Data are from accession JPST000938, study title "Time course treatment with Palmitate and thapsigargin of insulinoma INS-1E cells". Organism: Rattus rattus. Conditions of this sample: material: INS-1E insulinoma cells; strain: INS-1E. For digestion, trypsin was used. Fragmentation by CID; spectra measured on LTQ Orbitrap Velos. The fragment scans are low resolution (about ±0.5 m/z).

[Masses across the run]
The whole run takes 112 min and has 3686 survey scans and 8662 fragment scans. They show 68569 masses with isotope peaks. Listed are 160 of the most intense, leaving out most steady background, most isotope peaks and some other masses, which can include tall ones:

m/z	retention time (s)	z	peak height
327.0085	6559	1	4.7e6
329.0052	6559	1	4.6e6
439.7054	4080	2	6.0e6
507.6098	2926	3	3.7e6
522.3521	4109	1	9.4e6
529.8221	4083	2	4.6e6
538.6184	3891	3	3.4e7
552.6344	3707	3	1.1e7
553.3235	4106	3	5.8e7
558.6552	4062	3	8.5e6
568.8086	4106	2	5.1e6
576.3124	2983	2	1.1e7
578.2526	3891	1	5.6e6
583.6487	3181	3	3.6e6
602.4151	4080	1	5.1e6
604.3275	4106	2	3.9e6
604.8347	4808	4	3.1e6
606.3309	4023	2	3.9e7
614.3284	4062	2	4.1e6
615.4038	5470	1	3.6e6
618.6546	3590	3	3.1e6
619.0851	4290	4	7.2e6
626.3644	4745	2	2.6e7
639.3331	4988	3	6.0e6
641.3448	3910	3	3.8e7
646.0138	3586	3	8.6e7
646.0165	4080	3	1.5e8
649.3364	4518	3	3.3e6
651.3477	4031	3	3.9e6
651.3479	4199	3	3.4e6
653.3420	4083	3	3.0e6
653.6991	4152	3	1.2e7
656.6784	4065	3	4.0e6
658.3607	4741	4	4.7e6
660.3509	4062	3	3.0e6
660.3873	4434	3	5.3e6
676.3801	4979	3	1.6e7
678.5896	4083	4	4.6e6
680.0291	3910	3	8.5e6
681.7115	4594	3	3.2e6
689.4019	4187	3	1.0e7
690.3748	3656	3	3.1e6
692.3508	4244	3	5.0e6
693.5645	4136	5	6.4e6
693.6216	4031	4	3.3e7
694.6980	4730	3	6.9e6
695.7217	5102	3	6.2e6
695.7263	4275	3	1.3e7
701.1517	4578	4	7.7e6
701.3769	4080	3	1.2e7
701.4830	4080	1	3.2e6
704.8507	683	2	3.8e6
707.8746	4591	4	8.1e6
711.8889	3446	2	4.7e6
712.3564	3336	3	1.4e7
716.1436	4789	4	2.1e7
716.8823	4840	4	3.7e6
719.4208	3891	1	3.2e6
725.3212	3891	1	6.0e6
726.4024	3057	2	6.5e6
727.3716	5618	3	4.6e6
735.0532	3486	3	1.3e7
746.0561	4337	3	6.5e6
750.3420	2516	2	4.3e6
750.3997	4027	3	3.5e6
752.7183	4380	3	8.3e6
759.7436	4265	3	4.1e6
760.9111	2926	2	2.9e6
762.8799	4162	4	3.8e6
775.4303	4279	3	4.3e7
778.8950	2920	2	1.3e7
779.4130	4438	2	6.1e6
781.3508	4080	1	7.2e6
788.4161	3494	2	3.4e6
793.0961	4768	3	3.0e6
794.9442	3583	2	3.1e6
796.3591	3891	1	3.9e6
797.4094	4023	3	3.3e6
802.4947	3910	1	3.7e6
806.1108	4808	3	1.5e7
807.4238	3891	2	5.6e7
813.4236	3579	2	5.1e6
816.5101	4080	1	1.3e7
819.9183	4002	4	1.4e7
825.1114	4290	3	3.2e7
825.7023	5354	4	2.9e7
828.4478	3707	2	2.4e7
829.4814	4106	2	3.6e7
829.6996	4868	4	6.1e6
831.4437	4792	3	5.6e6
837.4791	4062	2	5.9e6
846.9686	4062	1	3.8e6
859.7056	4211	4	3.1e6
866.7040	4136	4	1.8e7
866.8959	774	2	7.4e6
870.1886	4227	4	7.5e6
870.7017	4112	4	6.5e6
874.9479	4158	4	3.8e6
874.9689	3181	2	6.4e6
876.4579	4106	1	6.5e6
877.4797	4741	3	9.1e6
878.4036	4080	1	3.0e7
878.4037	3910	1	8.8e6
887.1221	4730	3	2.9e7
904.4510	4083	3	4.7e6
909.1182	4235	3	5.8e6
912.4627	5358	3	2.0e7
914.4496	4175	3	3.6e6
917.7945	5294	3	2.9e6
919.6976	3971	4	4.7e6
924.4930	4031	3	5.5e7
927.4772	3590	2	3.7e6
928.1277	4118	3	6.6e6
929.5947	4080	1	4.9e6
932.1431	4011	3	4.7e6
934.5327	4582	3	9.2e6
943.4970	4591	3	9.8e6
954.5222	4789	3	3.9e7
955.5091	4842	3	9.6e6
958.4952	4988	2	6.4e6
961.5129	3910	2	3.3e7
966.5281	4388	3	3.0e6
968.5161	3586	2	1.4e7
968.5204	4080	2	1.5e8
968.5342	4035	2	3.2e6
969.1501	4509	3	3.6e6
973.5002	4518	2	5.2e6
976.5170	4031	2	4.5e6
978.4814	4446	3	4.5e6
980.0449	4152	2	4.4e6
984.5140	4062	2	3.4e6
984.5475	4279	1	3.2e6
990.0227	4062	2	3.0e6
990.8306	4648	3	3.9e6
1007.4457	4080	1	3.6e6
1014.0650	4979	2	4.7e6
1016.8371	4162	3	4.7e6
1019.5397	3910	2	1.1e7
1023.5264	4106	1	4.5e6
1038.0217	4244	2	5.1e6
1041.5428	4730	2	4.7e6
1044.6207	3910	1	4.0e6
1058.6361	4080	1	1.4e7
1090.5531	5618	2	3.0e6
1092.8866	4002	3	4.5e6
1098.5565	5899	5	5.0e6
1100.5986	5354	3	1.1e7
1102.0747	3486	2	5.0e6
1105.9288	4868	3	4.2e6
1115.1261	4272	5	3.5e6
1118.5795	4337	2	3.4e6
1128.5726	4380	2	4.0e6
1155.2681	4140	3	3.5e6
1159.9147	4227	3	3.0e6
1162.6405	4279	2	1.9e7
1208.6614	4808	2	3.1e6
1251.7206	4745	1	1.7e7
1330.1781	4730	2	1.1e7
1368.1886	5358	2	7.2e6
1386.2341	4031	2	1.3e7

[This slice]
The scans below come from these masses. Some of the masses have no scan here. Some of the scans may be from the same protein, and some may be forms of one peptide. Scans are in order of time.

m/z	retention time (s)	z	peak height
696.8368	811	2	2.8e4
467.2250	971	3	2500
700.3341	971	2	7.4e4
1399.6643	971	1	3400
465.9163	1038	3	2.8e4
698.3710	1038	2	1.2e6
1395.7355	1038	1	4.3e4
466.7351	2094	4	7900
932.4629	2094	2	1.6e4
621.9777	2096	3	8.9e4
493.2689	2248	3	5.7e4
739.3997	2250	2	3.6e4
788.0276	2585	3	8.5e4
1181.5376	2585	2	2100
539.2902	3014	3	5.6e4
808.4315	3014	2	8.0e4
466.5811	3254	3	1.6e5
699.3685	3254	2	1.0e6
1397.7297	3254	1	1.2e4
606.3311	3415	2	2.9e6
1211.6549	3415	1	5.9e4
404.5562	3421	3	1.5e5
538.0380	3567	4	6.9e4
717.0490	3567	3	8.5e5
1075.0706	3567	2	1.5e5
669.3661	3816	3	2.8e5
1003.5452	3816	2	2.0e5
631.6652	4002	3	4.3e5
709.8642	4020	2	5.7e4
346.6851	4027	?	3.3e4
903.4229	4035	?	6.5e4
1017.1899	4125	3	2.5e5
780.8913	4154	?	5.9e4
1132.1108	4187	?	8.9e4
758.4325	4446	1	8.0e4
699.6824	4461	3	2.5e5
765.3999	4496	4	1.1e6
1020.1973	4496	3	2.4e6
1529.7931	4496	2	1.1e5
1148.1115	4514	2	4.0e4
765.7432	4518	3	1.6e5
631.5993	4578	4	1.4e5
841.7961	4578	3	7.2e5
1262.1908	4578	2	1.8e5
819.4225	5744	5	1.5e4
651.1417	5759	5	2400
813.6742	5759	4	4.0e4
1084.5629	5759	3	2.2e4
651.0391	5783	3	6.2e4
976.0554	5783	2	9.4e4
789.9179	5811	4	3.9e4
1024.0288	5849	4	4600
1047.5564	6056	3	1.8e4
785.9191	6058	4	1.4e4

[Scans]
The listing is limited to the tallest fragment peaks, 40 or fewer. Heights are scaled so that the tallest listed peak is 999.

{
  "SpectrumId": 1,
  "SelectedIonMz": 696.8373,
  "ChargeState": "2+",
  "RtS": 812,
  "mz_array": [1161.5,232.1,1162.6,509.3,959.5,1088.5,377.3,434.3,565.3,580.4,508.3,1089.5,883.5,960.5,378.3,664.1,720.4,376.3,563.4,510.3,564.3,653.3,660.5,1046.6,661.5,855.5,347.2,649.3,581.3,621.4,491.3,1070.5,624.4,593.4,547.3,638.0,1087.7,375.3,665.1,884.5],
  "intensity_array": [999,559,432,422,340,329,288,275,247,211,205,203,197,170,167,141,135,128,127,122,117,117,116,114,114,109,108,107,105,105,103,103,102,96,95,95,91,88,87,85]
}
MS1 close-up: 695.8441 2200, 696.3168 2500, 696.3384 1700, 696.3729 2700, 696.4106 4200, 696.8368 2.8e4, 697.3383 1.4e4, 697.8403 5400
Ions assigned: 232.1 [y2] | 347.2 [y3] | 434.3 [b1] | 621.4 [a3] | 649.3 [b3] | 720.4 [b4] | 883.5 [b5] | 884.5 [b5+i] | 959.5 [y8] | 960.5 [y8+i] | 1046.6 [b6] | 1161.5 [b7] | 1162.6 [b7+i]
First choice: [iTRAQ8plex]-ESQAYYDGR (very strong)

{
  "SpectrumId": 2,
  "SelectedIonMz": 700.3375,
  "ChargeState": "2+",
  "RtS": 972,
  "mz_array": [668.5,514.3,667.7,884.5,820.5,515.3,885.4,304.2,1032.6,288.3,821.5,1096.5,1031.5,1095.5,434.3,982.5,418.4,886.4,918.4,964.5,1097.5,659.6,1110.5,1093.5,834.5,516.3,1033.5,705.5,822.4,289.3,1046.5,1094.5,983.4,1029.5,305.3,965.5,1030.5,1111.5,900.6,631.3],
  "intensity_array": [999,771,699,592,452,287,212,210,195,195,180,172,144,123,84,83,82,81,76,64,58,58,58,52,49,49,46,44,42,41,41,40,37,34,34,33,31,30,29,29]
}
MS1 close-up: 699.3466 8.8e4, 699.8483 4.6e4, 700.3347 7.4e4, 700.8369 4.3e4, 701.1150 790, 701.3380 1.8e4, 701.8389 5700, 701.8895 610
Ions assigned: 304.2 [y2] | 418.4 [b1] | 705.5 [b4] | 834.5 [b5] | 982.5 [y8] | 983.4 [y8+i] | 1096.5 [b7] | 1097.5 [b7+i]
First choice: [iTRAQ8plex]-LSAEEM[Oxidation]DER (strong)

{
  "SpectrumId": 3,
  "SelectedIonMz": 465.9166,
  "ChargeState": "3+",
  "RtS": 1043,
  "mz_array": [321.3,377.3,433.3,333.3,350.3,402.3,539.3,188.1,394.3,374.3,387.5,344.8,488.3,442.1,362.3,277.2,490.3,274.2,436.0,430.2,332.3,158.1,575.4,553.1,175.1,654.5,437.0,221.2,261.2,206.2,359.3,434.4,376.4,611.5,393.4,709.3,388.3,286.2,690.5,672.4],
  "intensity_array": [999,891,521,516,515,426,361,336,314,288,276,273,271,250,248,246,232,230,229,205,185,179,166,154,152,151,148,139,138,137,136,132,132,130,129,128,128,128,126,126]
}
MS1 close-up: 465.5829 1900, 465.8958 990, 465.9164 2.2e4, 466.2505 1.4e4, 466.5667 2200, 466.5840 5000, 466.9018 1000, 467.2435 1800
Ions assigned: 158.1 [y1-NH3] | 175.1 [y1] | 274.2 [y2] | 344.8 [b5-H2O^2] | 362.3 [b1] | 402.3 [b6-H2O^2] | 433.3 [b2] | 434.4 [b2+i] | 488.3 [y4] | 490.3 [b3] | 575.4 [y5] | 611.5 [b10^2] | 672.4 [y6-H2O] | 690.5 [y6]
First choice: [iTRAQ8plex]-GAGTDDSTLVR (very strong)

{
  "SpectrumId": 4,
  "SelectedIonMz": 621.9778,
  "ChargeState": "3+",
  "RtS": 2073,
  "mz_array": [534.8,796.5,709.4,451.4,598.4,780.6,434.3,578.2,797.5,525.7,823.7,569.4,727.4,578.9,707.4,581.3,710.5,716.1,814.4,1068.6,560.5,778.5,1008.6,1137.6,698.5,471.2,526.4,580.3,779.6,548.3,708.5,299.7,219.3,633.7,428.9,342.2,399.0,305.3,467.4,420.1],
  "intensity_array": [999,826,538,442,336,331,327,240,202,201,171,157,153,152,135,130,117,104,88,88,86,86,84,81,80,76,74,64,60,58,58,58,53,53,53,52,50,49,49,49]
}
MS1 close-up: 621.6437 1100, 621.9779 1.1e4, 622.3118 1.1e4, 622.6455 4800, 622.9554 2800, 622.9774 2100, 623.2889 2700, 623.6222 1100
Ions assigned: 299.7 [y2^2] | 399.0 [b4^2] | 428.9 [y4^2] | 434.3 [b1] | 451.4 [y1] | 525.7 [y6-H2O^2] | 534.8 [y6^2] | 560.5 [b7-H2O^2] | 569.4 [b7^2 or y7-H2O^2] | 578.2 [y7^2] | 580.3 [y2-H2O] | 581.3 [b2] | 598.4 [y2] | 698.5 [b9-H2O^2] | 709.4 [b3] | 710.5 [b3+i] | 716.1 [y9^2] | 727.4 [y3] | 778.5 [b4-H2O] | 796.5 [b4] | 797.5 [b4+i] | 1008.6 [b6] | 1068.6 [y6] | 1137.6 [b7]
First choice: [iTRAQ8plex]-EFQSPDEEM[Oxidation]K[iTRAQ8plex] (very strong)

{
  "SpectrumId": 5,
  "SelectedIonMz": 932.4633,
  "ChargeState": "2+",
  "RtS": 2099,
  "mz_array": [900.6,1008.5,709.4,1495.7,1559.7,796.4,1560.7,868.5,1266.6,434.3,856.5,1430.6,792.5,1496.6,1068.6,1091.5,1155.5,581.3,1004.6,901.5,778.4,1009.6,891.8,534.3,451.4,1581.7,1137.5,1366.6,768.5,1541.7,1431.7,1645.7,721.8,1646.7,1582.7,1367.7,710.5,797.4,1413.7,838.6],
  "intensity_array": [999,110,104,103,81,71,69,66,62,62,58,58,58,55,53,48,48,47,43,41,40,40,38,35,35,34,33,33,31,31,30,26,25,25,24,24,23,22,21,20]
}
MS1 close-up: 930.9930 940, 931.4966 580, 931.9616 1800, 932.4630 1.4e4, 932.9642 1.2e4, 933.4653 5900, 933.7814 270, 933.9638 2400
The same neutral mass as scan 4, in a different charge state and at about the same time. Shared peaks include scan 4's b3, b4, b6, y1 and y6.
Ions assigned: 451.4 [y1] | 709.4 [b3] | 768.5 [a4] | 778.4 [b4-H2O] | 796.4 [b4] | 797.4 [b4+i] | 838.6 [y4-H2O] | 856.5 [y4] | 1008.5 [b6] | 1009.6 [b6+i] | 1068.6 [y6] | 1155.5 [y7] | 1430.6 [y9] | 1431.7 [y9+i]
First choice: [iTRAQ8plex]-EFQSPDEEM[Oxidation]K[iTRAQ8plex] (very strong)

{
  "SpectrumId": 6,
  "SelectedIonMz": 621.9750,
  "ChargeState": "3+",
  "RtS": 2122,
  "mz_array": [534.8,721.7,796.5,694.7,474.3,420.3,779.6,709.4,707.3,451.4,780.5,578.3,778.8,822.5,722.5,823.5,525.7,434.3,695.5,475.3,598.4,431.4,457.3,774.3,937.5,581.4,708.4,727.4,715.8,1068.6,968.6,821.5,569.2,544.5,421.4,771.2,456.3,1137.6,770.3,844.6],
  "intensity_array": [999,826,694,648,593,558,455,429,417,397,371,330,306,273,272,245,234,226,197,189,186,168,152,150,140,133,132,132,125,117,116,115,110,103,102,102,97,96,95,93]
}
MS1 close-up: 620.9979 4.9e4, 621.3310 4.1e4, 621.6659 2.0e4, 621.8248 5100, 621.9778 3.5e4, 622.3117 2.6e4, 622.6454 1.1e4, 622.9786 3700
Same precursor as scan 4. Recurring here: that scan's b4, y1, y2, y3, y6, y6^2, y7^2 and y9^2.
Ions assigned: 434.3 [b1] | 451.4 [y1] | 534.8 [y6^2] | 569.2 [b7^2 or y7-H2O^2] | 578.3 [y7^2] | 581.4 [b2] | 598.4 [y2] | 707.3 [b9^2] | 709.4 [b3] | 715.8 [y9^2] | 727.4 [y3] | 796.5 [b4] | 1068.6 [y6] | 1137.6 [b7 or y7-H2O]
First choice: [iTRAQ8plex]-EFQSPDEEM[Oxidation]K[iTRAQ8plex] (strong)

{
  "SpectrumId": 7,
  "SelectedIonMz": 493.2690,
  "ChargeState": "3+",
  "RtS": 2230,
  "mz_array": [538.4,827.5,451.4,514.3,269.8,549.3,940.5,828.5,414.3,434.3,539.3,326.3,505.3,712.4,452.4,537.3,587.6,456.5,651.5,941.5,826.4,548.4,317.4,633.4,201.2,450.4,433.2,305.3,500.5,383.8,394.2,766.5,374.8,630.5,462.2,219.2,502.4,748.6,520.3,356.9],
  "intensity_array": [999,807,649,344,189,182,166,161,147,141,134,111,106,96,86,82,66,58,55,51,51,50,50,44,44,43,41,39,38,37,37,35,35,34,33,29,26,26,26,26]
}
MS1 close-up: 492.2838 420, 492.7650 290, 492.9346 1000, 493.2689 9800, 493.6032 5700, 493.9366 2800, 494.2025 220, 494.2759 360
Ions assigned: 269.8 [y2^2] | 326.3 [y3^2] | 374.8 [y4-H2O^2] | 383.8 [y4^2] | 414.3 [b4^2] | 434.3 [b1] | 451.4 [y1] | 452.4 [y1+i] | 505.3 [b6-H2O^2] | 514.3 [b6^2] | 520.3 [y2-H2O] | 538.4 [y2] | 539.3 [y2+i] | 549.3 [b2] | 633.4 [y3-H2O] | 651.5 [y3] | 712.4 [b3] | 766.5 [y4] | 827.5 [b4] | 828.5 [b4+i] | 940.5 [b5] | 941.5 [b5+i]
First choice: [iTRAQ8plex]-EDYDLSK[iTRAQ8plex] (very strong)

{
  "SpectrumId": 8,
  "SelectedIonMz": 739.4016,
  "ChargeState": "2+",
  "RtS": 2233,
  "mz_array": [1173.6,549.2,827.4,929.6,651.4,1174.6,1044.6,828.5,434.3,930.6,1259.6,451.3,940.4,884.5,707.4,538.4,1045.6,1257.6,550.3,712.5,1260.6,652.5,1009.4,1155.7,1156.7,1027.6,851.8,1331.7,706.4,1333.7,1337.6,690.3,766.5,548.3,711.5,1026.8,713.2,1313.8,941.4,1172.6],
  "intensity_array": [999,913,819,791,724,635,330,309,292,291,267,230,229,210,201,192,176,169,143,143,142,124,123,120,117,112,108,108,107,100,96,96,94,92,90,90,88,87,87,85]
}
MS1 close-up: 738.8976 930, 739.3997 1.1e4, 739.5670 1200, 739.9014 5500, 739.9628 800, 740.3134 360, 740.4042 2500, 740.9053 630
The same neutral mass as scan 7, in a different charge state and at about the same time. The peaks in common include scan 7's b2, b3, b4, b5, y1, y2, y3 and y4.
Ions assigned: 434.3 [b1] | 451.3 [y1] | 538.4 [y2] | 549.2 [b2] | 550.3 [b2+i] | 651.4 [y3] | 652.5 [y3+i] | 712.5 [b3] | 766.5 [y4] | 827.4 [b4] | 828.5 [b4+i] | 929.6 [y5] | 930.6 [y5+i] | 940.4 [b5] | 941.4 [b5+i] | 1009.4 [b6-H2O] | 1027.6 [b6] | 1044.6 [y6] | 1045.6 [y6+i]
First choice: [iTRAQ8plex]-EDYDLSK[iTRAQ8plex] (very strong)

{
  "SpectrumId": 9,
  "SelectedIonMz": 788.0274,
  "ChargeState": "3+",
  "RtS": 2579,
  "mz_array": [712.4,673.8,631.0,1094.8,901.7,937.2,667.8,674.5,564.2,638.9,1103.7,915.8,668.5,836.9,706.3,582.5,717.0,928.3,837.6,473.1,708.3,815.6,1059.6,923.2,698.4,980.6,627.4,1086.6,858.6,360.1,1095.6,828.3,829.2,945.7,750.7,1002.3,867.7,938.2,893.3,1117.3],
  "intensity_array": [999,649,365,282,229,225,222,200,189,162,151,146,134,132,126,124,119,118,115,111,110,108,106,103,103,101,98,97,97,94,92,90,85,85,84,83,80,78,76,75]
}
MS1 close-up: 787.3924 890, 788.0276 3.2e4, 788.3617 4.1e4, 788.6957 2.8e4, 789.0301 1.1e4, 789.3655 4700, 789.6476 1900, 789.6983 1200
Ions assigned: 473.1 [b4] | 564.2 [y15^3] | 582.5 [y11^2] | 627.4 [y5-NH3] | 631.0 [y17^3] | 638.9 [y12^2] | 673.8 [y18^3] | 698.4 [y6-NH3] | 712.4 [y19^3] | 717.0 [y13^2] | 750.7 [y20^3] | 945.7 [y17^2] | 1094.8 [b20^2]
First choice: [Acetyl]-ADDEAEQERLSGGSC[Carbamidomethyl]AAELRR (strong)

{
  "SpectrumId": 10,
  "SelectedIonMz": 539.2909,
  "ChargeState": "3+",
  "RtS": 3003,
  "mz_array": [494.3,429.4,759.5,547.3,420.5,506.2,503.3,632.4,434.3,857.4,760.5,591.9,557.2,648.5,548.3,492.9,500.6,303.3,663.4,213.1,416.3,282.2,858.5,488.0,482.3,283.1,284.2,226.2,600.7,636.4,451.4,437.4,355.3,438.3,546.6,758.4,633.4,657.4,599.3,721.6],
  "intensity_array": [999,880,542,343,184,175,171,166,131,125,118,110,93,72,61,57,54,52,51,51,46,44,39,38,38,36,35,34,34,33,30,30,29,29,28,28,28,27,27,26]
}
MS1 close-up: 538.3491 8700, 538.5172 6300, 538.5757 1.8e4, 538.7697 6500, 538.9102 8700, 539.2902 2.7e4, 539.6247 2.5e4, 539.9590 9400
Ions assigned: 303.3 [y2] | 416.3 [y3] | 429.4 [y7^2] | 434.3 [b1] | 492.9 [b6^2] | 503.3 [y4] | 547.3 [b2] | 557.2 [b7^2] | 591.9 [y10^2 or b8-H2O^2] | 632.4 [y5] | 633.4 [y5+i] | 657.4 [b9^2] | 721.6 [b10^2] | 759.5 [b4] | 857.4 [y7] | 858.5 [y7+i]
First choice: [iTRAQ8plex]-ELPDPQESIQR (very strong)

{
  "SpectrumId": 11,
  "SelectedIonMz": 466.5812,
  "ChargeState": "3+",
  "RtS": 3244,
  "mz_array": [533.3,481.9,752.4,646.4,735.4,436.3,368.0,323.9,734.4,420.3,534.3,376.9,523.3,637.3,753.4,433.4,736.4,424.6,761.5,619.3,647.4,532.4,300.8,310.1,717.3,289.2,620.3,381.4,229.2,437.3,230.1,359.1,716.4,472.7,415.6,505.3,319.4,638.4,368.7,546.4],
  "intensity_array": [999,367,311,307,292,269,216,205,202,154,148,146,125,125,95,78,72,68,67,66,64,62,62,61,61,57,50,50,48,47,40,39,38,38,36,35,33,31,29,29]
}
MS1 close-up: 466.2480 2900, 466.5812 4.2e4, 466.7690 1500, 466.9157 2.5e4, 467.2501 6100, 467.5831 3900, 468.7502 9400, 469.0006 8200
Ions assigned: 289.2 [y2] | 319.4 [y5^2] | 323.9 [b3^2] | 376.9 [y6^2] | 381.4 [b4^2] | 420.3 [b1] | 433.4 [y7^2] | 436.3 [y3] | 437.3 [y3+i] | 481.9 [b6^2] | 523.3 [y4] | 533.3 [b2] | 534.3 [b2+i] | 619.3 [y5-H2O] | 637.3 [y5] | 638.4 [y5+i] | 646.4 [b3] | 647.4 [b3+i] | 734.4 [y6-H2O] | 735.4 [y6-NH3] | 736.4 [y6-NH3+i] | 752.4 [y6] | 753.4 [y6+i] | 761.5 [b4]
First choice: [iTRAQ8plex]-DLIDNSFNR (very strong)

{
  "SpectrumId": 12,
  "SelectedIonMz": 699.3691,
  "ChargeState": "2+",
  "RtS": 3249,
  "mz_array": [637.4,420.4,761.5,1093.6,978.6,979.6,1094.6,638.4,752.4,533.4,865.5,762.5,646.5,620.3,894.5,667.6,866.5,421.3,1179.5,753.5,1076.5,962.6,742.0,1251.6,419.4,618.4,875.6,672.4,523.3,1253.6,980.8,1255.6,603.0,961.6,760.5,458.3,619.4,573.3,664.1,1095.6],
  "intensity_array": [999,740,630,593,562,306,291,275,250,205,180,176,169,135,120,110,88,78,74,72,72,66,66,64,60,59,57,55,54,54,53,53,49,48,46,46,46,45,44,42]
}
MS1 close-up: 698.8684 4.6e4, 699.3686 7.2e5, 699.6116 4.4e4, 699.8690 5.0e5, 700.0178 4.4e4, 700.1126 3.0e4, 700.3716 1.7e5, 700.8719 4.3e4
Same neutral mass as scan 11, at another charge and at about the same time. The peaks in common include that scan's b1, b2, b3, b4, y4, y5 and y6.
Ions assigned: 419.4 [y3-NH3] | 420.4 [b1] | 421.3 [b1+i] | 523.3 [y4] | 533.4 [b2] | 618.4 [a3] | 620.3 [y5-NH3] | 637.4 [y5] | 638.4 [y5+i] | 646.5 [b3] | 752.4 [y6] | 753.5 [y6+i] | 761.5 [b4] | 762.5 [b4+i] | 865.5 [y7] | 866.5 [y7+i] | 875.6 [b5] | 961.6 [y8-NH3] | 962.6 [b6] | 978.6 [y8] | 979.6 [y8+i]
First choice: [iTRAQ8plex]-DLIDNSFNR (very strong)

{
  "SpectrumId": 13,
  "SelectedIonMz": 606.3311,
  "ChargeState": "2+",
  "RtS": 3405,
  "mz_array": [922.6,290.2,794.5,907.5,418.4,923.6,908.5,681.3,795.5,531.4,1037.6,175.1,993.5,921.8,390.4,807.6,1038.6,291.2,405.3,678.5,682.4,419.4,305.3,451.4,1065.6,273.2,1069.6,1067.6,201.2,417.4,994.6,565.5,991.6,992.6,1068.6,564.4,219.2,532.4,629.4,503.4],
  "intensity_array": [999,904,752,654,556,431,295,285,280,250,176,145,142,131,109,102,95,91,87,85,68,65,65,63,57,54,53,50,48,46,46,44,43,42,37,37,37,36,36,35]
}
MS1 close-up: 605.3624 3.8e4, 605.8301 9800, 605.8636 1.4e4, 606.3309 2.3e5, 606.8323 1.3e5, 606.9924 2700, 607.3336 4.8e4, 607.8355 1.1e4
Ions assigned: 175.1 [y1] | 273.2 [y2-NH3] | 290.2 [y2] | 390.4 [a1] | 405.3 [y3] | 418.4 [b1] | 419.4 [b1+i] | 503.4 [a2] | 531.4 [b2] | 532.4 [b2+i] | 678.5 [b3] | 681.3 [y5] | 682.4 [y5+i] | 794.5 [y6] | 795.5 [y6+i] | 807.6 [b4] | 922.6 [b5] | 923.6 [b5+i] | 1037.6 [b6] | 1038.6 [b6+i]
First choice: [iTRAQ8plex]-IIFEDDR (very strong)

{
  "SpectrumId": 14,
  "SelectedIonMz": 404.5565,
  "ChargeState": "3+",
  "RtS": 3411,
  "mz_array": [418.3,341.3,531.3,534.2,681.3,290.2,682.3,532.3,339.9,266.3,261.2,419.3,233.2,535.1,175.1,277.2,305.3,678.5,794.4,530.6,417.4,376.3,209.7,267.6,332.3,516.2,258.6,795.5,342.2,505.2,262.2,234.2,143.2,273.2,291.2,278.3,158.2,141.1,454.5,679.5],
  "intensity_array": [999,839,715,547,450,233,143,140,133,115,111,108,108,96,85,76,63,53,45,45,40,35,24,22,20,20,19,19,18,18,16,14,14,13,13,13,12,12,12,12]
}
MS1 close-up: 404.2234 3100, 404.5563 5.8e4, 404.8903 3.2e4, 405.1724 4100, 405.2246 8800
Same neutral mass as scan 13, at another charge and at about the same time. The peaks in common include that scan's b1, b2, b3, y1, y2, y5 and y6.
Ions assigned: 175.1 [y1] | 209.7 [b1^2] | 266.3 [b2^2] | 267.6 [y4^2] | 290.2 [y2] | 332.3 [y5-H2O^2] | 339.9 [b3^2] | 341.3 [y5^2] | 418.3 [b1] | 419.3 [b1+i] | 531.3 [b2] | 532.3 [b2+i] | 534.2 [y4] | 535.1 [y4+i] | 678.5 [b3] | 679.5 [b3+i] | 681.3 [y5] | 682.3 [y5+i] | 794.4 [y6] | 795.5 [y6+i]
First choice: [iTRAQ8plex]-IIFEDDR (very strong)

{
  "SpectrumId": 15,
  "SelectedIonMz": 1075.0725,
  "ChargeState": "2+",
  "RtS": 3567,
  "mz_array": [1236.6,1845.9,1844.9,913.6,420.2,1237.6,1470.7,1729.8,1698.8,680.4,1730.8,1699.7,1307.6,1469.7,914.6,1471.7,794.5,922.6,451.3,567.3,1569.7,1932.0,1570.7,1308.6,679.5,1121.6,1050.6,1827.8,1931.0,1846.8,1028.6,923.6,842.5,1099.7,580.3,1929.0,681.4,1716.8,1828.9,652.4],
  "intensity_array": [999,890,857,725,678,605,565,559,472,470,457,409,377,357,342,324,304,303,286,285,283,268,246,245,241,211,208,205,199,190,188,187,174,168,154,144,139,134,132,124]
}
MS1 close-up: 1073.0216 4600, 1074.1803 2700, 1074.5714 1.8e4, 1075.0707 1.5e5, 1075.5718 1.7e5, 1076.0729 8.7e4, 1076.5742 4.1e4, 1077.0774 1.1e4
Ions assigned: 420.2 [b1] | 451.3 [y1] | 567.3 [b2] | 580.3 [y2] | 652.4 [a3] | 679.5 [y3] | 680.4 [b3] | 681.4 [b3+i] | 794.5 [b4] | 842.5 [y4] | 913.6 [y5] | 914.6 [y5+i] | 922.6 [b5] | 923.6 [b5+i] | 1028.6 [y6] | 1050.6 [b6] | 1099.7 [y7] | 1121.6 [b7] | 1236.6 [b8] | 1237.6 [b8+i] | 1307.6 [b9] | 1308.6 [b9+i] | 1469.7 [y10] | 1470.7 [b10] | 1471.7 [b10+i] | 1569.7 [b11] | 1570.7 [b11+i] | 1698.8 [b12] | 1699.7 [b12+i] | 1729.8 [y12] | 1730.8 [y12+i]
First choice: [iTRAQ8plex]-DFINQQADAYVEK[iTRAQ8plex] (very strong)

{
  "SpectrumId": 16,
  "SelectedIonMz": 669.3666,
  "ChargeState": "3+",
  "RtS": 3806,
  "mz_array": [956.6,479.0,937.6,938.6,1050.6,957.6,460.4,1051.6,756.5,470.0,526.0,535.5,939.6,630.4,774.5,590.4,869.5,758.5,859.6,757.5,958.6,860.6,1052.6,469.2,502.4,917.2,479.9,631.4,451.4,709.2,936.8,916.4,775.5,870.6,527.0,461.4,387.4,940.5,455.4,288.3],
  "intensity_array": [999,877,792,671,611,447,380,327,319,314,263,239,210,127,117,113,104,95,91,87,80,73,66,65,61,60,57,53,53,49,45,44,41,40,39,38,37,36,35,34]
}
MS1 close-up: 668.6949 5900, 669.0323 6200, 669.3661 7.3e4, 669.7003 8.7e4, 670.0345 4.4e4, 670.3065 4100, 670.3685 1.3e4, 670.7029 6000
Ions assigned: 288.3 [y2] | 387.4 [y3] | 479.0 [y8^2] | 502.4 [y4] | 526.0 [b7^2] | 535.5 [y9^2] | 590.4 [b3] | 630.4 [y5] | 631.4 [y5+i] | 709.2 [y12^2] | 756.5 [b5-H2O] | 757.5 [b5-H2O+i] | 758.5 [y6] | 774.5 [b5] | 775.5 [b5+i] | 859.6 [y7] | 937.6 [b6] | 956.6 [y8] | 957.6 [y8+i] | 1050.6 [b7] | 1051.6 [b7+i]
First choice: [iTRAQ8plex]-VADPSYLPTQQDVLR (very strong)

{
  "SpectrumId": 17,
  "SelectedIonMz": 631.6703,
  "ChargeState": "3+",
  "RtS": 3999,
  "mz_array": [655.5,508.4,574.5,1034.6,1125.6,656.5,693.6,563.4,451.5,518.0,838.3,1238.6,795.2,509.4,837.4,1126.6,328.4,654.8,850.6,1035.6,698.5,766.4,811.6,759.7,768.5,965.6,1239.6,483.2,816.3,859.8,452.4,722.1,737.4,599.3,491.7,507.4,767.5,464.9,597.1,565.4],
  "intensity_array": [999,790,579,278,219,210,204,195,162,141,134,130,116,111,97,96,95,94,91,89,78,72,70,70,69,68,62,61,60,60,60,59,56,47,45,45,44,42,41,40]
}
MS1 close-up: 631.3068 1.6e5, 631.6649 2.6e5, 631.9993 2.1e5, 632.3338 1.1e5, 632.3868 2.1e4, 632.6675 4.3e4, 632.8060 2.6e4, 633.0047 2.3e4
Ions assigned: 328.4 [y3^2] | 451.5 [y1] | 452.4 [y1+i] | 464.9 [y5^2] | 508.4 [y2] | 509.4 [y2+i] | 563.4 [b7^2] | 655.5 [y3] | 656.5 [y3+i] | 693.6 [b9^2] | 722.1 [b10^2] | 737.4 [b4] | 768.5 [y4] | 850.6 [b5] | 965.6 [b6] | 1125.6 [b7] | 1126.6 [b7+i] | 1238.6 [b8] | 1239.6 [b8+i]
First choice: [iTRAQ8plex]-SETDLDC[Carbamidomethyl]IFGK[iTRAQ8plex] (strong)

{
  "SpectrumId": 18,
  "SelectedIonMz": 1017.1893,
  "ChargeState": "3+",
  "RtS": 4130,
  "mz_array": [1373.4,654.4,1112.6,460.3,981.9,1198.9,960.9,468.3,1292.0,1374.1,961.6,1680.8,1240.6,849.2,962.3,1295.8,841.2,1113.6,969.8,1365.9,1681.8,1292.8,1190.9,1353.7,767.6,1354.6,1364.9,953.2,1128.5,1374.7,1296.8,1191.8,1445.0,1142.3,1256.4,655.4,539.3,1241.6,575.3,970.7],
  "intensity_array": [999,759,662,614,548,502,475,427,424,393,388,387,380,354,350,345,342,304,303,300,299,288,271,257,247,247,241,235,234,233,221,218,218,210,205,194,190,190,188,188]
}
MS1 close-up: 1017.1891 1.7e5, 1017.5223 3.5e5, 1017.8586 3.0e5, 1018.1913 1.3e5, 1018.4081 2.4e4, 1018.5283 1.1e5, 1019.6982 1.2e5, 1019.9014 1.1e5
Ions assigned: 460.3 [y4] | 468.3 [b1] | 539.3 [b2] | 575.3 [y5] | 654.4 [b3] | 655.4 [b3+i] | 767.6 [b4] | 849.2 [y12^2] | 969.8 [y14^2] | 1112.6 [b7] | 1113.6 [b7+i] | 1142.3 [y17^2] | 1198.9 [y18^2] | 1240.6 [b8] | 1241.6 [b8+i] | 1256.4 [y19^2] | 1292.0 [y20^2] | 1295.8 [b17^2] | 1353.7 [b9] | 1354.6 [b9+i]
First choice: [iTRAQ8plex]-YADLTEDQLP[Oxidation]SC[Carbamidomethyl]ESLK[iTRAQ8plex]DTIAR (very weak)

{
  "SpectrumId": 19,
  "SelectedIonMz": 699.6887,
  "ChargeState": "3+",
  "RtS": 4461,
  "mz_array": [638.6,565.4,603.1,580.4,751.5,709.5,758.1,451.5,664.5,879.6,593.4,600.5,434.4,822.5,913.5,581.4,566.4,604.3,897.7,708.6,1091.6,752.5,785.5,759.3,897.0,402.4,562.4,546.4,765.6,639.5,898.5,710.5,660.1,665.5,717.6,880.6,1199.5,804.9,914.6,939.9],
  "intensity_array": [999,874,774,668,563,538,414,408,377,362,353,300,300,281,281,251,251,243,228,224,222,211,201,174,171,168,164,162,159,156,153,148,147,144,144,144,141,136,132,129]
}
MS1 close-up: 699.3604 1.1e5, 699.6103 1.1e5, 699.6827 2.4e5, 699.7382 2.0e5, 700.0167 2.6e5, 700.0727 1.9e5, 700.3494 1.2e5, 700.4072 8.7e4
Ions assigned: no ion series assigned
First choice: not identified

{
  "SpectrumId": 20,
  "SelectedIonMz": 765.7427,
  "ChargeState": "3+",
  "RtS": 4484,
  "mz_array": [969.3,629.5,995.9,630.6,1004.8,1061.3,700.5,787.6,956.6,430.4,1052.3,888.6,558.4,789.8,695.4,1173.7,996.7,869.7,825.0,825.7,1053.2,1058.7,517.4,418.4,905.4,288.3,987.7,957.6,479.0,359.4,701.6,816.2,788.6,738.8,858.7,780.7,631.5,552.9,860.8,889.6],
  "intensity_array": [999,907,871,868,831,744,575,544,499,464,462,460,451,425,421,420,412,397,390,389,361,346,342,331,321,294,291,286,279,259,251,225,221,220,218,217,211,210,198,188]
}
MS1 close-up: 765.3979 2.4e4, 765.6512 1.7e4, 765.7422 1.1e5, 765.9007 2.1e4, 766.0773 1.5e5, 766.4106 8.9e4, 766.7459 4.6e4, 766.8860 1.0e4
Ions assigned: 288.3 [y2] | 359.4 [y3] | 418.4 [b1] | 430.4 [y4] | 517.4 [b2] | 552.9 [y11-H2O^2] | 558.4 [y5] | 629.5 [y6] | 695.4 [b10-H2O^2] | 700.5 [y7] | 701.6 [y7+i] | 787.6 [y8] | 788.6 [y8+i] | 858.7 [b5] | 860.8 [b14-H2O^2] | 869.7 [b14^2] | 888.6 [y9] | 889.6 [y9+i] | 969.3 [b16^2] | 987.7 [b6] | 1004.8 [b17^2] | 1052.3 [b18-H2O^2] | 1058.7 [b7] | 1061.3 [b18^2] | 1173.7 [b8]
First choice: [iTRAQ8plex]-IVILDEADSM[Oxidation]TSAAQAALR (very strong)

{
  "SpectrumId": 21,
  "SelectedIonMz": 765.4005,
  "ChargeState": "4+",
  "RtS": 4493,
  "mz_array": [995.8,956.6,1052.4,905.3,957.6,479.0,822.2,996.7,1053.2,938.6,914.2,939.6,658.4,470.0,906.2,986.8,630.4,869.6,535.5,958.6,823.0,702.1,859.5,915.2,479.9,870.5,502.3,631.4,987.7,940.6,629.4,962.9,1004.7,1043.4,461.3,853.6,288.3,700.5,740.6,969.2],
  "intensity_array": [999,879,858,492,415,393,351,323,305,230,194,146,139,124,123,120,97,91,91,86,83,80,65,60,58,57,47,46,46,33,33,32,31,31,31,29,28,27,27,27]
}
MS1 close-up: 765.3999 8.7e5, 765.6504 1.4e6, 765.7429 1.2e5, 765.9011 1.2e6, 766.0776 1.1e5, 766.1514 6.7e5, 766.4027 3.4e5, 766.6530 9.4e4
Relative to scan 16, this peptide measures about 1052.49 Da heavier. Recurring here: that scan's y2, y4, y5, y7, y8, y8^2 and y9^2. Moved by the same mass, divided by the ion's charge: scan 16's b7^2 to 1052.4 (b15^2 here).
Ions assigned: 288.3 [y2] | 479.0 [y8^2] | 502.3 [y4] | 535.5 [y9^2] | 630.4 [y5] | 658.4 [y17^3] | 822.2 [b11^2] | 859.5 [y7] | 905.3 [b13-H2O^2] | 914.2 [b13^2] | 938.6 [y8-H2O] | 939.6 [y8-H2O+i] | 956.6 [y8] | 957.6 [y8+i] | 995.8 [b14^2] | 1052.4 [b15^2]
First choice: [iTRAQ8plex]-YYLNDLDRVADPSYLPTQQDVLR (very strong)

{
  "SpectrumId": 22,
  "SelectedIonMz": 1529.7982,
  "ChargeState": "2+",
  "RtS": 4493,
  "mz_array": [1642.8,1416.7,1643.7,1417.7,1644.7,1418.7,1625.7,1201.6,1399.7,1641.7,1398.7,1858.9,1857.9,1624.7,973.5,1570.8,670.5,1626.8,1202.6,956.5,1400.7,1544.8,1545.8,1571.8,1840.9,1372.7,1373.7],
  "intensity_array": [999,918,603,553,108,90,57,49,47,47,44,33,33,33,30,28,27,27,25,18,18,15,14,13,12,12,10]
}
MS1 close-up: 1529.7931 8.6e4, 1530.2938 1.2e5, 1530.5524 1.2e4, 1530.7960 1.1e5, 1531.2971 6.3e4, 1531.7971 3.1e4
Ions assigned: 973.5 [b5] | 1201.6 [b7] | 1202.6 [b7+i] | 1398.7 [y12-H2O] | 1399.7 [y12-NH3] | 1400.7 [y12-NH3+i] | 1416.7 [y12] | 1417.7 [y12+i] | 1624.7 [b11-H2O] | 1625.7 [b11-NH3] | 1626.8 [b11-NH3+i] | 1642.8 [b11] | 1643.7 [b11+i] | 1840.9 [y16-NH3] | 1857.9 [y16] | 1858.9 [y16+i]
First choice: [iTRAQ8plex]-YYLNDLDRVADPSYLPTQQDVLR (weak)

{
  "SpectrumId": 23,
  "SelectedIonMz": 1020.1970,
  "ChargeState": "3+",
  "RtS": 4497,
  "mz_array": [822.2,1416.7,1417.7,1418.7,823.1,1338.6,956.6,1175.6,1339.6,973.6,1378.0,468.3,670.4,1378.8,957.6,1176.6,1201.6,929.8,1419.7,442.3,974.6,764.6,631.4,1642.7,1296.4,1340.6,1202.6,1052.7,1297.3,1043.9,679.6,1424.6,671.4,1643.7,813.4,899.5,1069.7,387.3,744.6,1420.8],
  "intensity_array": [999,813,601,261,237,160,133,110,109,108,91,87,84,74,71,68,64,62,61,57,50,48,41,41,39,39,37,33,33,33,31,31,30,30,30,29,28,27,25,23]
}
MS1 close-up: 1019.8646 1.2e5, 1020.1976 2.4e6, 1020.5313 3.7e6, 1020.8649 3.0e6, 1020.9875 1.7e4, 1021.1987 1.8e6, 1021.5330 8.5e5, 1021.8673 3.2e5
Ions assigned: 387.3 [y3] | 468.3 [b1] | 631.4 [b2] | 670.4 [b8-H2O^2] | 679.6 [b8^2] | 744.6 [b3] | 764.6 [b10^2] | 822.2 [b11^2] | 956.6 [y8] | 957.6 [y8+i] | 973.6 [b5] | 974.6 [b5+i] | 1069.7 [y9] | 1201.6 [b7] | 1202.6 [b7+i] | 1296.4 [y22^2] | 1416.7 [y12] | 1417.7 [y12+i]
First choice: [iTRAQ8plex]-YYLNDLDRVADPSYLPTQQDVLR (very strong)

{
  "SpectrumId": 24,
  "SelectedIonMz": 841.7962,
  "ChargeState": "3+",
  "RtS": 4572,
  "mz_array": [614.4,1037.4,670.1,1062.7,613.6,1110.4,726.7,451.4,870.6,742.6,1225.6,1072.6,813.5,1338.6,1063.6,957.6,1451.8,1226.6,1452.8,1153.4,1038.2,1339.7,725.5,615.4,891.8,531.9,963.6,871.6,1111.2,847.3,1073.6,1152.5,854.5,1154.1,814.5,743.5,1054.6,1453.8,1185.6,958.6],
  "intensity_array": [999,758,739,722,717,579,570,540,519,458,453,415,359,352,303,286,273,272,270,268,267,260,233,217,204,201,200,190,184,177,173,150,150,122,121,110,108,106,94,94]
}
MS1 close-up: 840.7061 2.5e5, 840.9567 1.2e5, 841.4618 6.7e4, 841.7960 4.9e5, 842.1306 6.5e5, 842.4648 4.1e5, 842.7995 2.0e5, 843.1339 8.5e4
Ions assigned: 451.4 [y1] | 531.9 [b7^2] | 613.6 [b8^2] | 614.4 [y2] | 615.4 [y2+i] | 670.1 [b9^2] | 725.5 [y3-NH3] | 726.7 [b10^2] | 742.6 [y3] | 743.5 [y3+i] | 813.5 [y4] | 814.5 [y4+i] | 847.3 [b13-H2O^2] | 870.6 [y5] | 871.6 [y5+i] | 891.8 [b14^2] | 957.6 [y6] | 958.6 [y6+i] | 963.6 [b6] | 1037.4 [b16^2] | 1054.6 [y7-H2O] | 1062.7 [b7] | 1063.6 [b7+i] | 1072.6 [y7] | 1073.6 [y7+i] | 1185.6 [y8] | 1225.6 [b8] | 1226.6 [b8+i] | 1451.8 [b10] | 1452.8 [b10+i]
First choice: [iTRAQ8plex]-TLSLDEVYLIDSGAQYK[iTRAQ8plex] (very strong)

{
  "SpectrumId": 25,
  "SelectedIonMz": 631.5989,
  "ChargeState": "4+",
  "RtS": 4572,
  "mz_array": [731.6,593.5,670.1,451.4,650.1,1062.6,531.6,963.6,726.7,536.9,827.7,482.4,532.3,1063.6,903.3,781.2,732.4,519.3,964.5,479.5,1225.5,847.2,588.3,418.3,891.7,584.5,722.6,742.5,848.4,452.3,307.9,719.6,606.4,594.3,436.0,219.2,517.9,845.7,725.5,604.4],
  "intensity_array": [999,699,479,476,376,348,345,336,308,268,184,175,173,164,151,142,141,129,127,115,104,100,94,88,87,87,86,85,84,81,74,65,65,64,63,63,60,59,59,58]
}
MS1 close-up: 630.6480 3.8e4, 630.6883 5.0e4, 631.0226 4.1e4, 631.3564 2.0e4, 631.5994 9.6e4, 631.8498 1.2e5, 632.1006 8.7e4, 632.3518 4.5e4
Same neutral mass as scan 24, at another charge and at about the same time. Recurring here: scan 24's b6, b7, b8, b9^2, b10^2, b14^2, y1 and y3.
Ions assigned: 307.9 [y2^2] | 436.0 [y5^2] | 451.4 [y1] | 452.3 [y1+i] | 479.5 [y6^2] | 482.4 [b6^2] | 519.3 [b2] | 536.9 [y7^2] | 584.5 [y8-H2O^2] | 588.3 [b3-H2O] | 593.5 [y8^2] | 604.4 [b8-H2O^2] | 606.4 [b3] | 650.1 [y9^2] | 670.1 [b9^2] | 719.6 [b4] | 722.6 [y10-H2O^2] | 725.5 [y3-NH3] | 726.7 [b10^2] | 731.6 [y10^2] | 742.5 [y3] | 781.2 [y11^2] | 827.7 [b12^2] | 845.7 [y12^2] | 847.2 [b13-H2O^2] | 891.7 [b14^2] | 903.3 [y13^2] | 963.6 [b6] | 964.5 [b6+i] | 1062.6 [b7] | 1063.6 [b7+i] | 1225.5 [b8]
First choice: [iTRAQ8plex]-TLSLDEVYLIDSGAQYK[iTRAQ8plex] (very strong)

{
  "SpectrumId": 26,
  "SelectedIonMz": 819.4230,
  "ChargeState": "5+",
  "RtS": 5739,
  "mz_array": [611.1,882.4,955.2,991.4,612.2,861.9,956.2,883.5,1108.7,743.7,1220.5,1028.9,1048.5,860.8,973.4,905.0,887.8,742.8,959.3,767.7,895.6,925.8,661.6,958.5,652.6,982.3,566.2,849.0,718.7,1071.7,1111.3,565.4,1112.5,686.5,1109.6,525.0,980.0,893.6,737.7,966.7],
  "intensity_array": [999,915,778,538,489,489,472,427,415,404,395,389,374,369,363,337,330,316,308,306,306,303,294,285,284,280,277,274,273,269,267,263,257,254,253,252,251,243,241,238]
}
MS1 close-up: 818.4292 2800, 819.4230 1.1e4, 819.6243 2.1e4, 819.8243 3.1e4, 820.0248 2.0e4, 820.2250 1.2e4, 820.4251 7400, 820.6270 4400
Ions assigned: 718.7 [b10^2] | 767.7 [b4] | 882.4 [b5] | 883.5 [b5+i] | 955.2 [y17^2] | 958.5 [y28^3] | 966.7 [y8-NH3] | 1071.7 [y31^3] | 1108.7 [b7] | 1109.6 [b7+i] | 1111.3 [y21^2]
First choice: [iTRAQ8plex]-DVTFDPELVDPVVAAGALATSSGIVFFSNPAHPEYR (weak)

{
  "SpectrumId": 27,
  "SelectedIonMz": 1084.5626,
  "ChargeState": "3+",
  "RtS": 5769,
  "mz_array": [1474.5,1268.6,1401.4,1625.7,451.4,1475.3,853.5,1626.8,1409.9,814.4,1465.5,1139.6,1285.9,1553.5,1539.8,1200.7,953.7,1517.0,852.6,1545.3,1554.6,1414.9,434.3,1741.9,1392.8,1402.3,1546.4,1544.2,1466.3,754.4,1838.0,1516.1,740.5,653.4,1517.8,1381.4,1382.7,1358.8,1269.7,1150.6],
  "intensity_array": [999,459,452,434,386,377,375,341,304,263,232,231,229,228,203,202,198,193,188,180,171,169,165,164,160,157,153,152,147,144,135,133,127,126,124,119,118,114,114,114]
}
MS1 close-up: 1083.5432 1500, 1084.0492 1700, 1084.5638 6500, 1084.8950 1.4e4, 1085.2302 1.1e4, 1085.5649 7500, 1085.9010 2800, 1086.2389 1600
Ions assigned: 434.3 [b1] | 451.4 [y3] | 653.4 [y5] | 754.4 [y6] | 814.4 [y11^2] | 852.6 [b4] | 853.5 [y7] | 953.7 [b5] | 1139.6 [b7] | 1150.6 [y17^2] | 1268.6 [b8] | 1269.7 [b8+i] | 1285.9 [y8] | 1401.4 [b19^2] | 1409.9 [y21^2] | 1414.9 [y9] | 1539.8 [b21^2] | 1625.7 [b11] | 1626.8 [b11+i] | 1741.9 [y12] | 1838.0 [b13]
First choice: [iTRAQ8plex]-ESW[Dioxidation]LTGEEIEDIVEK[iTRAQ8plex]VTSDYIR (strong)

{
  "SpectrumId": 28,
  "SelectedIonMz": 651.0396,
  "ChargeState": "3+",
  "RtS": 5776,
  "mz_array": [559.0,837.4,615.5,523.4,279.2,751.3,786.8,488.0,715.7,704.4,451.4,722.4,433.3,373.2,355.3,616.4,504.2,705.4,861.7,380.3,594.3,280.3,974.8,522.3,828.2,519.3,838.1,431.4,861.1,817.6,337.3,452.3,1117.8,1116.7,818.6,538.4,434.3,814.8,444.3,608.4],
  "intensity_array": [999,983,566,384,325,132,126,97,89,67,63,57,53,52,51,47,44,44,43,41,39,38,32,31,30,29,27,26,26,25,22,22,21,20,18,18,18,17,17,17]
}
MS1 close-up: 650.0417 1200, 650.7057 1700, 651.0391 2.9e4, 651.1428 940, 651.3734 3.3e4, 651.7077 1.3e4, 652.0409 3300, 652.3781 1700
Ions assigned: 279.2 [y2] | 380.3 [y3] | 433.3 [y4-H2O] | 434.3 [y4-H2O+i] | 451.4 [y4] | 452.3 [y4+i] | 488.0 [b7^2] | 519.3 [b2] | 522.3 [y5] | 523.4 [b8^2] | 559.0 [b9^2] | 615.5 [b10^2] | 704.4 [y7-H2O] | 715.7 [b12^2] | 722.4 [y7] | 751.3 [b13^2] | 786.8 [b14^2] | 817.6 [y8-H2O] | 828.2 [b15-H2O^2] | 837.4 [b15^2] | 861.7 [b6] | 974.8 [b7] | 1116.7 [b9]
First choice: [iTRAQ8plex]-TISALAIAALAEAATPY (strong)

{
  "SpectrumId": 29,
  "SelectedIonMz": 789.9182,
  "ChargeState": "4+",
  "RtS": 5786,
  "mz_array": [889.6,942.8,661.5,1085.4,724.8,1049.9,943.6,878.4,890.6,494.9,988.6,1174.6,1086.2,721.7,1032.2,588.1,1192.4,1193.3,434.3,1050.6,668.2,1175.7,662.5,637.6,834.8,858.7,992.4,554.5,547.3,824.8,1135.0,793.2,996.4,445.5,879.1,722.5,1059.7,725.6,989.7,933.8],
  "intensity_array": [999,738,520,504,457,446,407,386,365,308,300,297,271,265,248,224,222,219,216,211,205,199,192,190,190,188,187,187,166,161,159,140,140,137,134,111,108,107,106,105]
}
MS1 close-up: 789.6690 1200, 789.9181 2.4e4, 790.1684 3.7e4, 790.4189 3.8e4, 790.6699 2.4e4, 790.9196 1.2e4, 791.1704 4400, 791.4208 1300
Ions assigned: 434.3 [b1] | 494.9 [b6^2] | 547.3 [b2] | 637.6 [b9^2] | 661.5 [b3] | 662.5 [b3+i] | 721.7 [y12^2] | 834.8 [y14^2] | 858.7 [b13^2] | 878.4 [y15^2] | 889.6 [b5] | 890.6 [b5+i] | 942.8 [y16^2] | 988.6 [b6] | 989.7 [b6+i] | 992.4 [y17^2] | 1049.9 [y18^2] | 1059.7 [b7] | 1085.4 [y19^2] | 1135.0 [y20^2] | 1174.6 [b8] | 1175.7 [b8+i] | 1192.4 [y21^2]
First choice: [iTRAQ8plex]-ELNIDVADVESLLVQC[Carbamidomethyl]ILDNTIH[Oxidation]GR (weak)

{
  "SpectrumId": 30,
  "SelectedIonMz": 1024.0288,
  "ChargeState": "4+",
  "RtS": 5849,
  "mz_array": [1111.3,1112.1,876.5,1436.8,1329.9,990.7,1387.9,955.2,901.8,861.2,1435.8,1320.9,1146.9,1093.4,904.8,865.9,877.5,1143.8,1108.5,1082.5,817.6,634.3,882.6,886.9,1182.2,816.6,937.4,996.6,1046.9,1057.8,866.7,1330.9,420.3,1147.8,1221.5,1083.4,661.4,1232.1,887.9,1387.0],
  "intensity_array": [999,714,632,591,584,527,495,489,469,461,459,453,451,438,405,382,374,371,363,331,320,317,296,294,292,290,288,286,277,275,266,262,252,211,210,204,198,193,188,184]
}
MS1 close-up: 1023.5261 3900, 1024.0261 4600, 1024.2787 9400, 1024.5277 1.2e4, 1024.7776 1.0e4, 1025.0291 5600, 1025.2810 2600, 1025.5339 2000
Ions assigned: 420.3 [b1] | 816.6 [b12^2] | 817.6 [y14^2] | 861.2 [y15^2] | 882.6 [b5] | 886.9 [y26^3] | 904.8 [y16^2] | 937.4 [b15^2] | 955.2 [y17^2] | 990.7 [y18^2] | 1046.9 [y19^2] | 1057.8 [b18^2] | 1082.5 [y20^2] | 1093.4 [b19^2] | 1108.5 [b7] | 1111.3 [y21^2] | 1143.8 [b20^2] | 1146.9 [y22^2] | 1182.2 [y23^2] | 1221.5 [b8 or b22-H2O^2] | 1232.1 [y24^2] | 1320.9 [b9] | 1329.9 [y26^2] | 1435.8 [b10] | 1436.8 [y28^2]
First choice: [iTRAQ8plex]-DVTFDPELVDPVVAAGALATSSGIVFFSNPAHPEYR (strong)

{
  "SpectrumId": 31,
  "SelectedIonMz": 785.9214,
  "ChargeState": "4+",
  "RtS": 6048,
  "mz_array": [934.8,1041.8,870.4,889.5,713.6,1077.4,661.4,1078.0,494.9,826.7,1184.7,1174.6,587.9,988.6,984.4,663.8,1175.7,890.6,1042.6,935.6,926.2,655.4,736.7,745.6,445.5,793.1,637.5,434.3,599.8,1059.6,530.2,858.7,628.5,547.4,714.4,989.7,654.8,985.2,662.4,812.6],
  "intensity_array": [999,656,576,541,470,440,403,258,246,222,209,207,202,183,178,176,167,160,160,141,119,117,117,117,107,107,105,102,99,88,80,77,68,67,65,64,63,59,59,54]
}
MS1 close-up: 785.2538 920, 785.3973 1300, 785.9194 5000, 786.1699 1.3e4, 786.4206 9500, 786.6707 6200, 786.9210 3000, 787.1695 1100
Ions assigned: 434.3 [b1] | 445.5 [b5^2] | 547.4 [b2] | 599.8 [y10^2] | 637.5 [b9^2] | 661.4 [b3] | 662.4 [b3+i] | 663.8 [y11^2] | 713.6 [y12^2] | 745.6 [b11^2 or y20-H2O^3] | 793.1 [b12-H2O^2] | 812.6 [y7] | 826.7 [y14^2] | 858.7 [b13^2] | 870.4 [y15^2] | 889.5 [b5] | 890.6 [b5+i] | 934.8 [y16^2] | 984.4 [y17^2] | 988.6 [b6] | 989.7 [b6+i] | 1041.8 [y18^2] | 1059.6 [b7] | 1077.4 [y19^2] | 1174.6 [b8] | 1175.7 [b8+i]
First choice: [iTRAQ8plex]-ELNIDVADVESLLVQC[Carbamidomethyl]ILDNTIHGR (very strong)

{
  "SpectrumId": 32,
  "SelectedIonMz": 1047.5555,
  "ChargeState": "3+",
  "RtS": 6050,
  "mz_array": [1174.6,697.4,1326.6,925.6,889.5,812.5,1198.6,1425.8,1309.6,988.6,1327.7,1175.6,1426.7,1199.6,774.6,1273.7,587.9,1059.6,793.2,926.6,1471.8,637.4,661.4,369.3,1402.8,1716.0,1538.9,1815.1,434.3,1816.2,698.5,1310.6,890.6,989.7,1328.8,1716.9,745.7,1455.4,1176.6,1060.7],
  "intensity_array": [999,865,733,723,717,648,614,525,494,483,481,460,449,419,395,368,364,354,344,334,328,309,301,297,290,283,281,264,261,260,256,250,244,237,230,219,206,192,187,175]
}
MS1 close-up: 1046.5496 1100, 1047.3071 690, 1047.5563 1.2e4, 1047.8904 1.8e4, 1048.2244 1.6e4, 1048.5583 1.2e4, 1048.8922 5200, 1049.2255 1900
Same neutral mass as scan 31, at another charge and at about the same time. Shared peaks include scan 31's b1, b3, b5, b6, b7, b8, b9^2 and y7.
Ions assigned: 369.3 [y3] | 434.3 [b1] | 587.9 [b8^2] | 637.4 [b9^2] | 661.4 [b3] | 697.4 [y6] | 698.5 [y6+i] | 745.7 [b11^2 or y20-H2O^3] | 774.6 [b4] | 793.2 [b12-H2O^2] | 812.5 [y7] | 889.5 [b5] | 890.6 [b5+i] | 925.6 [y8] | 926.6 [y8+i] | 988.6 [b6] | 989.7 [b6+i] | 1059.6 [b7] | 1060.7 [b7+i] | 1174.6 [b8] | 1175.6 [b8+i] | 1198.6 [y10] | 1199.6 [y10+i] | 1273.7 [b9] | 1309.6 [y11-NH3] | 1310.6 [y11-NH3+i] | 1326.6 [y11] | 1327.7 [y11+i] | 1402.8 [b10] | 1425.8 [y12] | 1426.7 [y12+i] | 1455.4 [b23^2] | 1471.8 [b11-H2O] | 1538.9 [y13] | 1716.0 [b13] | 1716.9 [b13+i] | 1815.1 [b14] | 1816.2 [b14+i]
First choice: [iTRAQ8plex]-ELNIDVADVESLLVQC[Carbamidomethyl]ILDNTIHGR (very strong)

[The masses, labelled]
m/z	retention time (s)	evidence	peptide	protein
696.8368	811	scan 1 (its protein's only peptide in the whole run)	[iTRAQ8plex]-ESQAYYDGR	Prnp (rests on one peptide)
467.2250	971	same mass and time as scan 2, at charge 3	[iTRAQ8plex]-LSAEEM[Oxidation]DER	Iqgap2
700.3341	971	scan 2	[iTRAQ8plex]-LSAEEM[Oxidation]DER	Iqgap2
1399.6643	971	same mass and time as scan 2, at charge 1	[iTRAQ8plex]-LSAEEM[Oxidation]DER	Iqgap2
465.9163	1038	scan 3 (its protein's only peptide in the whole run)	[iTRAQ8plex]-GAGTDDSTLVR	Anxa7 (rests on one peptide)
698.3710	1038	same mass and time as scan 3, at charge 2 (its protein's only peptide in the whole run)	[iTRAQ8plex]-GAGTDDSTLVR	Anxa7 (rests on one peptide)
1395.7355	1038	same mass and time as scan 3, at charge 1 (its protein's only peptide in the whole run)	[iTRAQ8plex]-GAGTDDSTLVR	Anxa7 (rests on one peptide)
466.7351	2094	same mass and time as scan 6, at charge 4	[iTRAQ8plex]-EFQSPDEEM[Oxidation]K[iTRAQ8plex]	Sf3b1
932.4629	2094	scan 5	[iTRAQ8plex]-EFQSPDEEM[Oxidation]K[iTRAQ8plex]	Sf3b1
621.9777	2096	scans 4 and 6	[iTRAQ8plex]-EFQSPDEEM[Oxidation]K[iTRAQ8plex]	Sf3b1
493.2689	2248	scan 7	[iTRAQ8plex]-EDYDLSK[iTRAQ8plex]	Scg3
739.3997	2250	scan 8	[iTRAQ8plex]-EDYDLSK[iTRAQ8plex]	Scg3
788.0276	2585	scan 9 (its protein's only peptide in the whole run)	[Acetyl]-ADDEAEQERLSGGSC[Carbamidomethyl]AAELRR	Zfp292 (rests on one peptide)
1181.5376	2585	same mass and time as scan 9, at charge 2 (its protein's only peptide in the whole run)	[Acetyl]-ADDEAEQERLSGGSC[Carbamidomethyl]AAELRR	Zfp292 (rests on one peptide)
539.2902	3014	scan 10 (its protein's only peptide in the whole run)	[iTRAQ8plex]-ELPDPQESIQR	TF of Bos taurus, a contaminant (rests on one peptide)
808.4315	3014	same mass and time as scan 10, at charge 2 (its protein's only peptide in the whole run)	[iTRAQ8plex]-ELPDPQESIQR	TF of Bos taurus, a contaminant (rests on one peptide)
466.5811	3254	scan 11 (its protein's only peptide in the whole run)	[iTRAQ8plex]-DLIDNSFNR	Ftsj3 (rests on one peptide)
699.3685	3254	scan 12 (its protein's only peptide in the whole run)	[iTRAQ8plex]-DLIDNSFNR	Ftsj3 (rests on one peptide)
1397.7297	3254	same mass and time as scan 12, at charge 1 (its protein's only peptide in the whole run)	[iTRAQ8plex]-DLIDNSFNR	Ftsj3 (rests on one peptide)
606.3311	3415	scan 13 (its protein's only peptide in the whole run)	[iTRAQ8plex]-IIFEDDR	Hint1 (rests on one peptide)
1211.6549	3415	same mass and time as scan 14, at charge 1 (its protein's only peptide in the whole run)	[iTRAQ8plex]-IIFEDDR	Hint1 (rests on one peptide)
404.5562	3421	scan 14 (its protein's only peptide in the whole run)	[iTRAQ8plex]-IIFEDDR	Hint1 (rests on one peptide)
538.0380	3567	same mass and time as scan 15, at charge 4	[iTRAQ8plex]-DFINQQADAYVEK[iTRAQ8plex]	Scg3
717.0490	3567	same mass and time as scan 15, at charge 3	[iTRAQ8plex]-DFINQQADAYVEK[iTRAQ8plex]	Scg3
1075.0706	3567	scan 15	[iTRAQ8plex]-DFINQQADAYVEK[iTRAQ8plex]	Scg3
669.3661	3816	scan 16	[iTRAQ8plex]-VADPSYLPTQQDVLR	Gnaq
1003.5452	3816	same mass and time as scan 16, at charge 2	[iTRAQ8plex]-VADPSYLPTQQDVLR	Gnaq
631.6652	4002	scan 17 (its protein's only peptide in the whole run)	[iTRAQ8plex]-SETDLDC[Carbamidomethyl]IFGK[iTRAQ8plex]	Pinx1 (rests on one peptide)
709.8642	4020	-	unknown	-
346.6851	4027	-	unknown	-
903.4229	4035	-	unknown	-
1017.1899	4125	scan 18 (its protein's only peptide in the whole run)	[iTRAQ8plex]-YADLTEDQLP[Oxidation]SC[Carbamidomethyl]ESLK[iTRAQ8plex]DTIAR (only a guess)	Pgam1, if the peptide is right (rests on one peptide)
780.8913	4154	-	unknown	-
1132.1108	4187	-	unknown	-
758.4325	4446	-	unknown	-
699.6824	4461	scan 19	unknown	-
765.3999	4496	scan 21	[iTRAQ8plex]-YYLNDLDRVADPSYLPTQQDVLR	Gnaq
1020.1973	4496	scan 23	[iTRAQ8plex]-YYLNDLDRVADPSYLPTQQDVLR	Gnaq
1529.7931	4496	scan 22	[iTRAQ8plex]-YYLNDLDRVADPSYLPTQQDVLR (uncertain)	Gnaq, if the peptide is right
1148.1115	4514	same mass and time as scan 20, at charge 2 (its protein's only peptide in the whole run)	[iTRAQ8plex]-IVILDEADSM[Oxidation]TSAAQAALR	Rfc4 (rests on one peptide)
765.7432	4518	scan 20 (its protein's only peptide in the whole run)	[iTRAQ8plex]-IVILDEADSM[Oxidation]TSAAQAALR	Rfc4 (rests on one peptide)
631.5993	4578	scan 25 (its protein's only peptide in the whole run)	[iTRAQ8plex]-TLSLDEVYLIDSGAQYK[iTRAQ8plex]	Xpnpep1 (rests on one peptide)
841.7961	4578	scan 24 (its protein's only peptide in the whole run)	[iTRAQ8plex]-TLSLDEVYLIDSGAQYK[iTRAQ8plex]	Xpnpep1 (rests on one peptide)
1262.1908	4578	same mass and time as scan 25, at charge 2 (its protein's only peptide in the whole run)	[iTRAQ8plex]-TLSLDEVYLIDSGAQYK[iTRAQ8plex]	Xpnpep1 (rests on one peptide)
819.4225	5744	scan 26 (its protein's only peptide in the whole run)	[iTRAQ8plex]-DVTFDPELVDPVVAAGALATSSGIVFFSNPAHPEYR (uncertain)	Neu1, if the peptide is right (rests on one peptide)
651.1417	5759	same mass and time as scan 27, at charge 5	[iTRAQ8plex]-ESW[Dioxidation]LTGEEIEDIVEK[iTRAQ8plex]VTSDYIR	Iqgap2
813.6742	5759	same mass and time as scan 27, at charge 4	[iTRAQ8plex]-ESW[Dioxidation]LTGEEIEDIVEK[iTRAQ8plex]VTSDYIR	Iqgap2
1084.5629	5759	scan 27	[iTRAQ8plex]-ESW[Dioxidation]LTGEEIEDIVEK[iTRAQ8plex]VTSDYIR	Iqgap2
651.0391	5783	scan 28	[iTRAQ8plex]-TISALAIAALAEAATPY	Sf3b1
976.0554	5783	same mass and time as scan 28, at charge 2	[iTRAQ8plex]-TISALAIAALAEAATPY	Sf3b1
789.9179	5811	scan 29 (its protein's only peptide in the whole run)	[iTRAQ8plex]-ELNIDVADVESLLVQC[Carbamidomethyl]ILDNTIH[Oxidation]GR (uncertain)	Cops2, if the peptide is right (rests on one peptide)
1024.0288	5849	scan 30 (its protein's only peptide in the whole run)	[iTRAQ8plex]-DVTFDPELVDPVVAAGALATSSGIVFFSNPAHPEYR	Neu1 (rests on one peptide)
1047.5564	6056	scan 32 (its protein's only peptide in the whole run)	[iTRAQ8plex]-ELNIDVADVESLLVQC[Carbamidomethyl]ILDNTIHGR	Cops2 (rests on one peptide)
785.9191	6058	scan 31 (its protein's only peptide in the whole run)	[iTRAQ8plex]-ELNIDVADVESLLVQC[Carbamidomethyl]ILDNTIHGR	Cops2 (rests on one peptide)

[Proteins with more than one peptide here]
- Scans 2 and 27: 2 peptides of IQ motif containing GTPase activating protein 2 (Iqgap2, A0A8I6AM38, Rattus norvegicus). These scans cover residues 23-31 and 632-653 of its 1575 residues.
- Scans 4, 5, 6 and 28: 2 peptides of Splicing factor 3B subunit 1 (Sf3b1, G3V7T6, Rattus norvegicus). These scans cover residues 703-719 and 776-785 of its 1304 residues.
- Scans 7, 8 and 15: 2 peptides of Secretogranin-3 (Scg3, P47868, Rattus norvegicus). These scans cover residues 432-438 and 441-453 of its 471 residues.
- Scans 16, 21 and 23: 2 peptides of Guanine nucleotide-binding protein G(q) subunit alpha (Gnaq, P82471, Rattus norvegicus). These scans cover residues 159-181 of its 359 residues. Scan 22 may belong here too.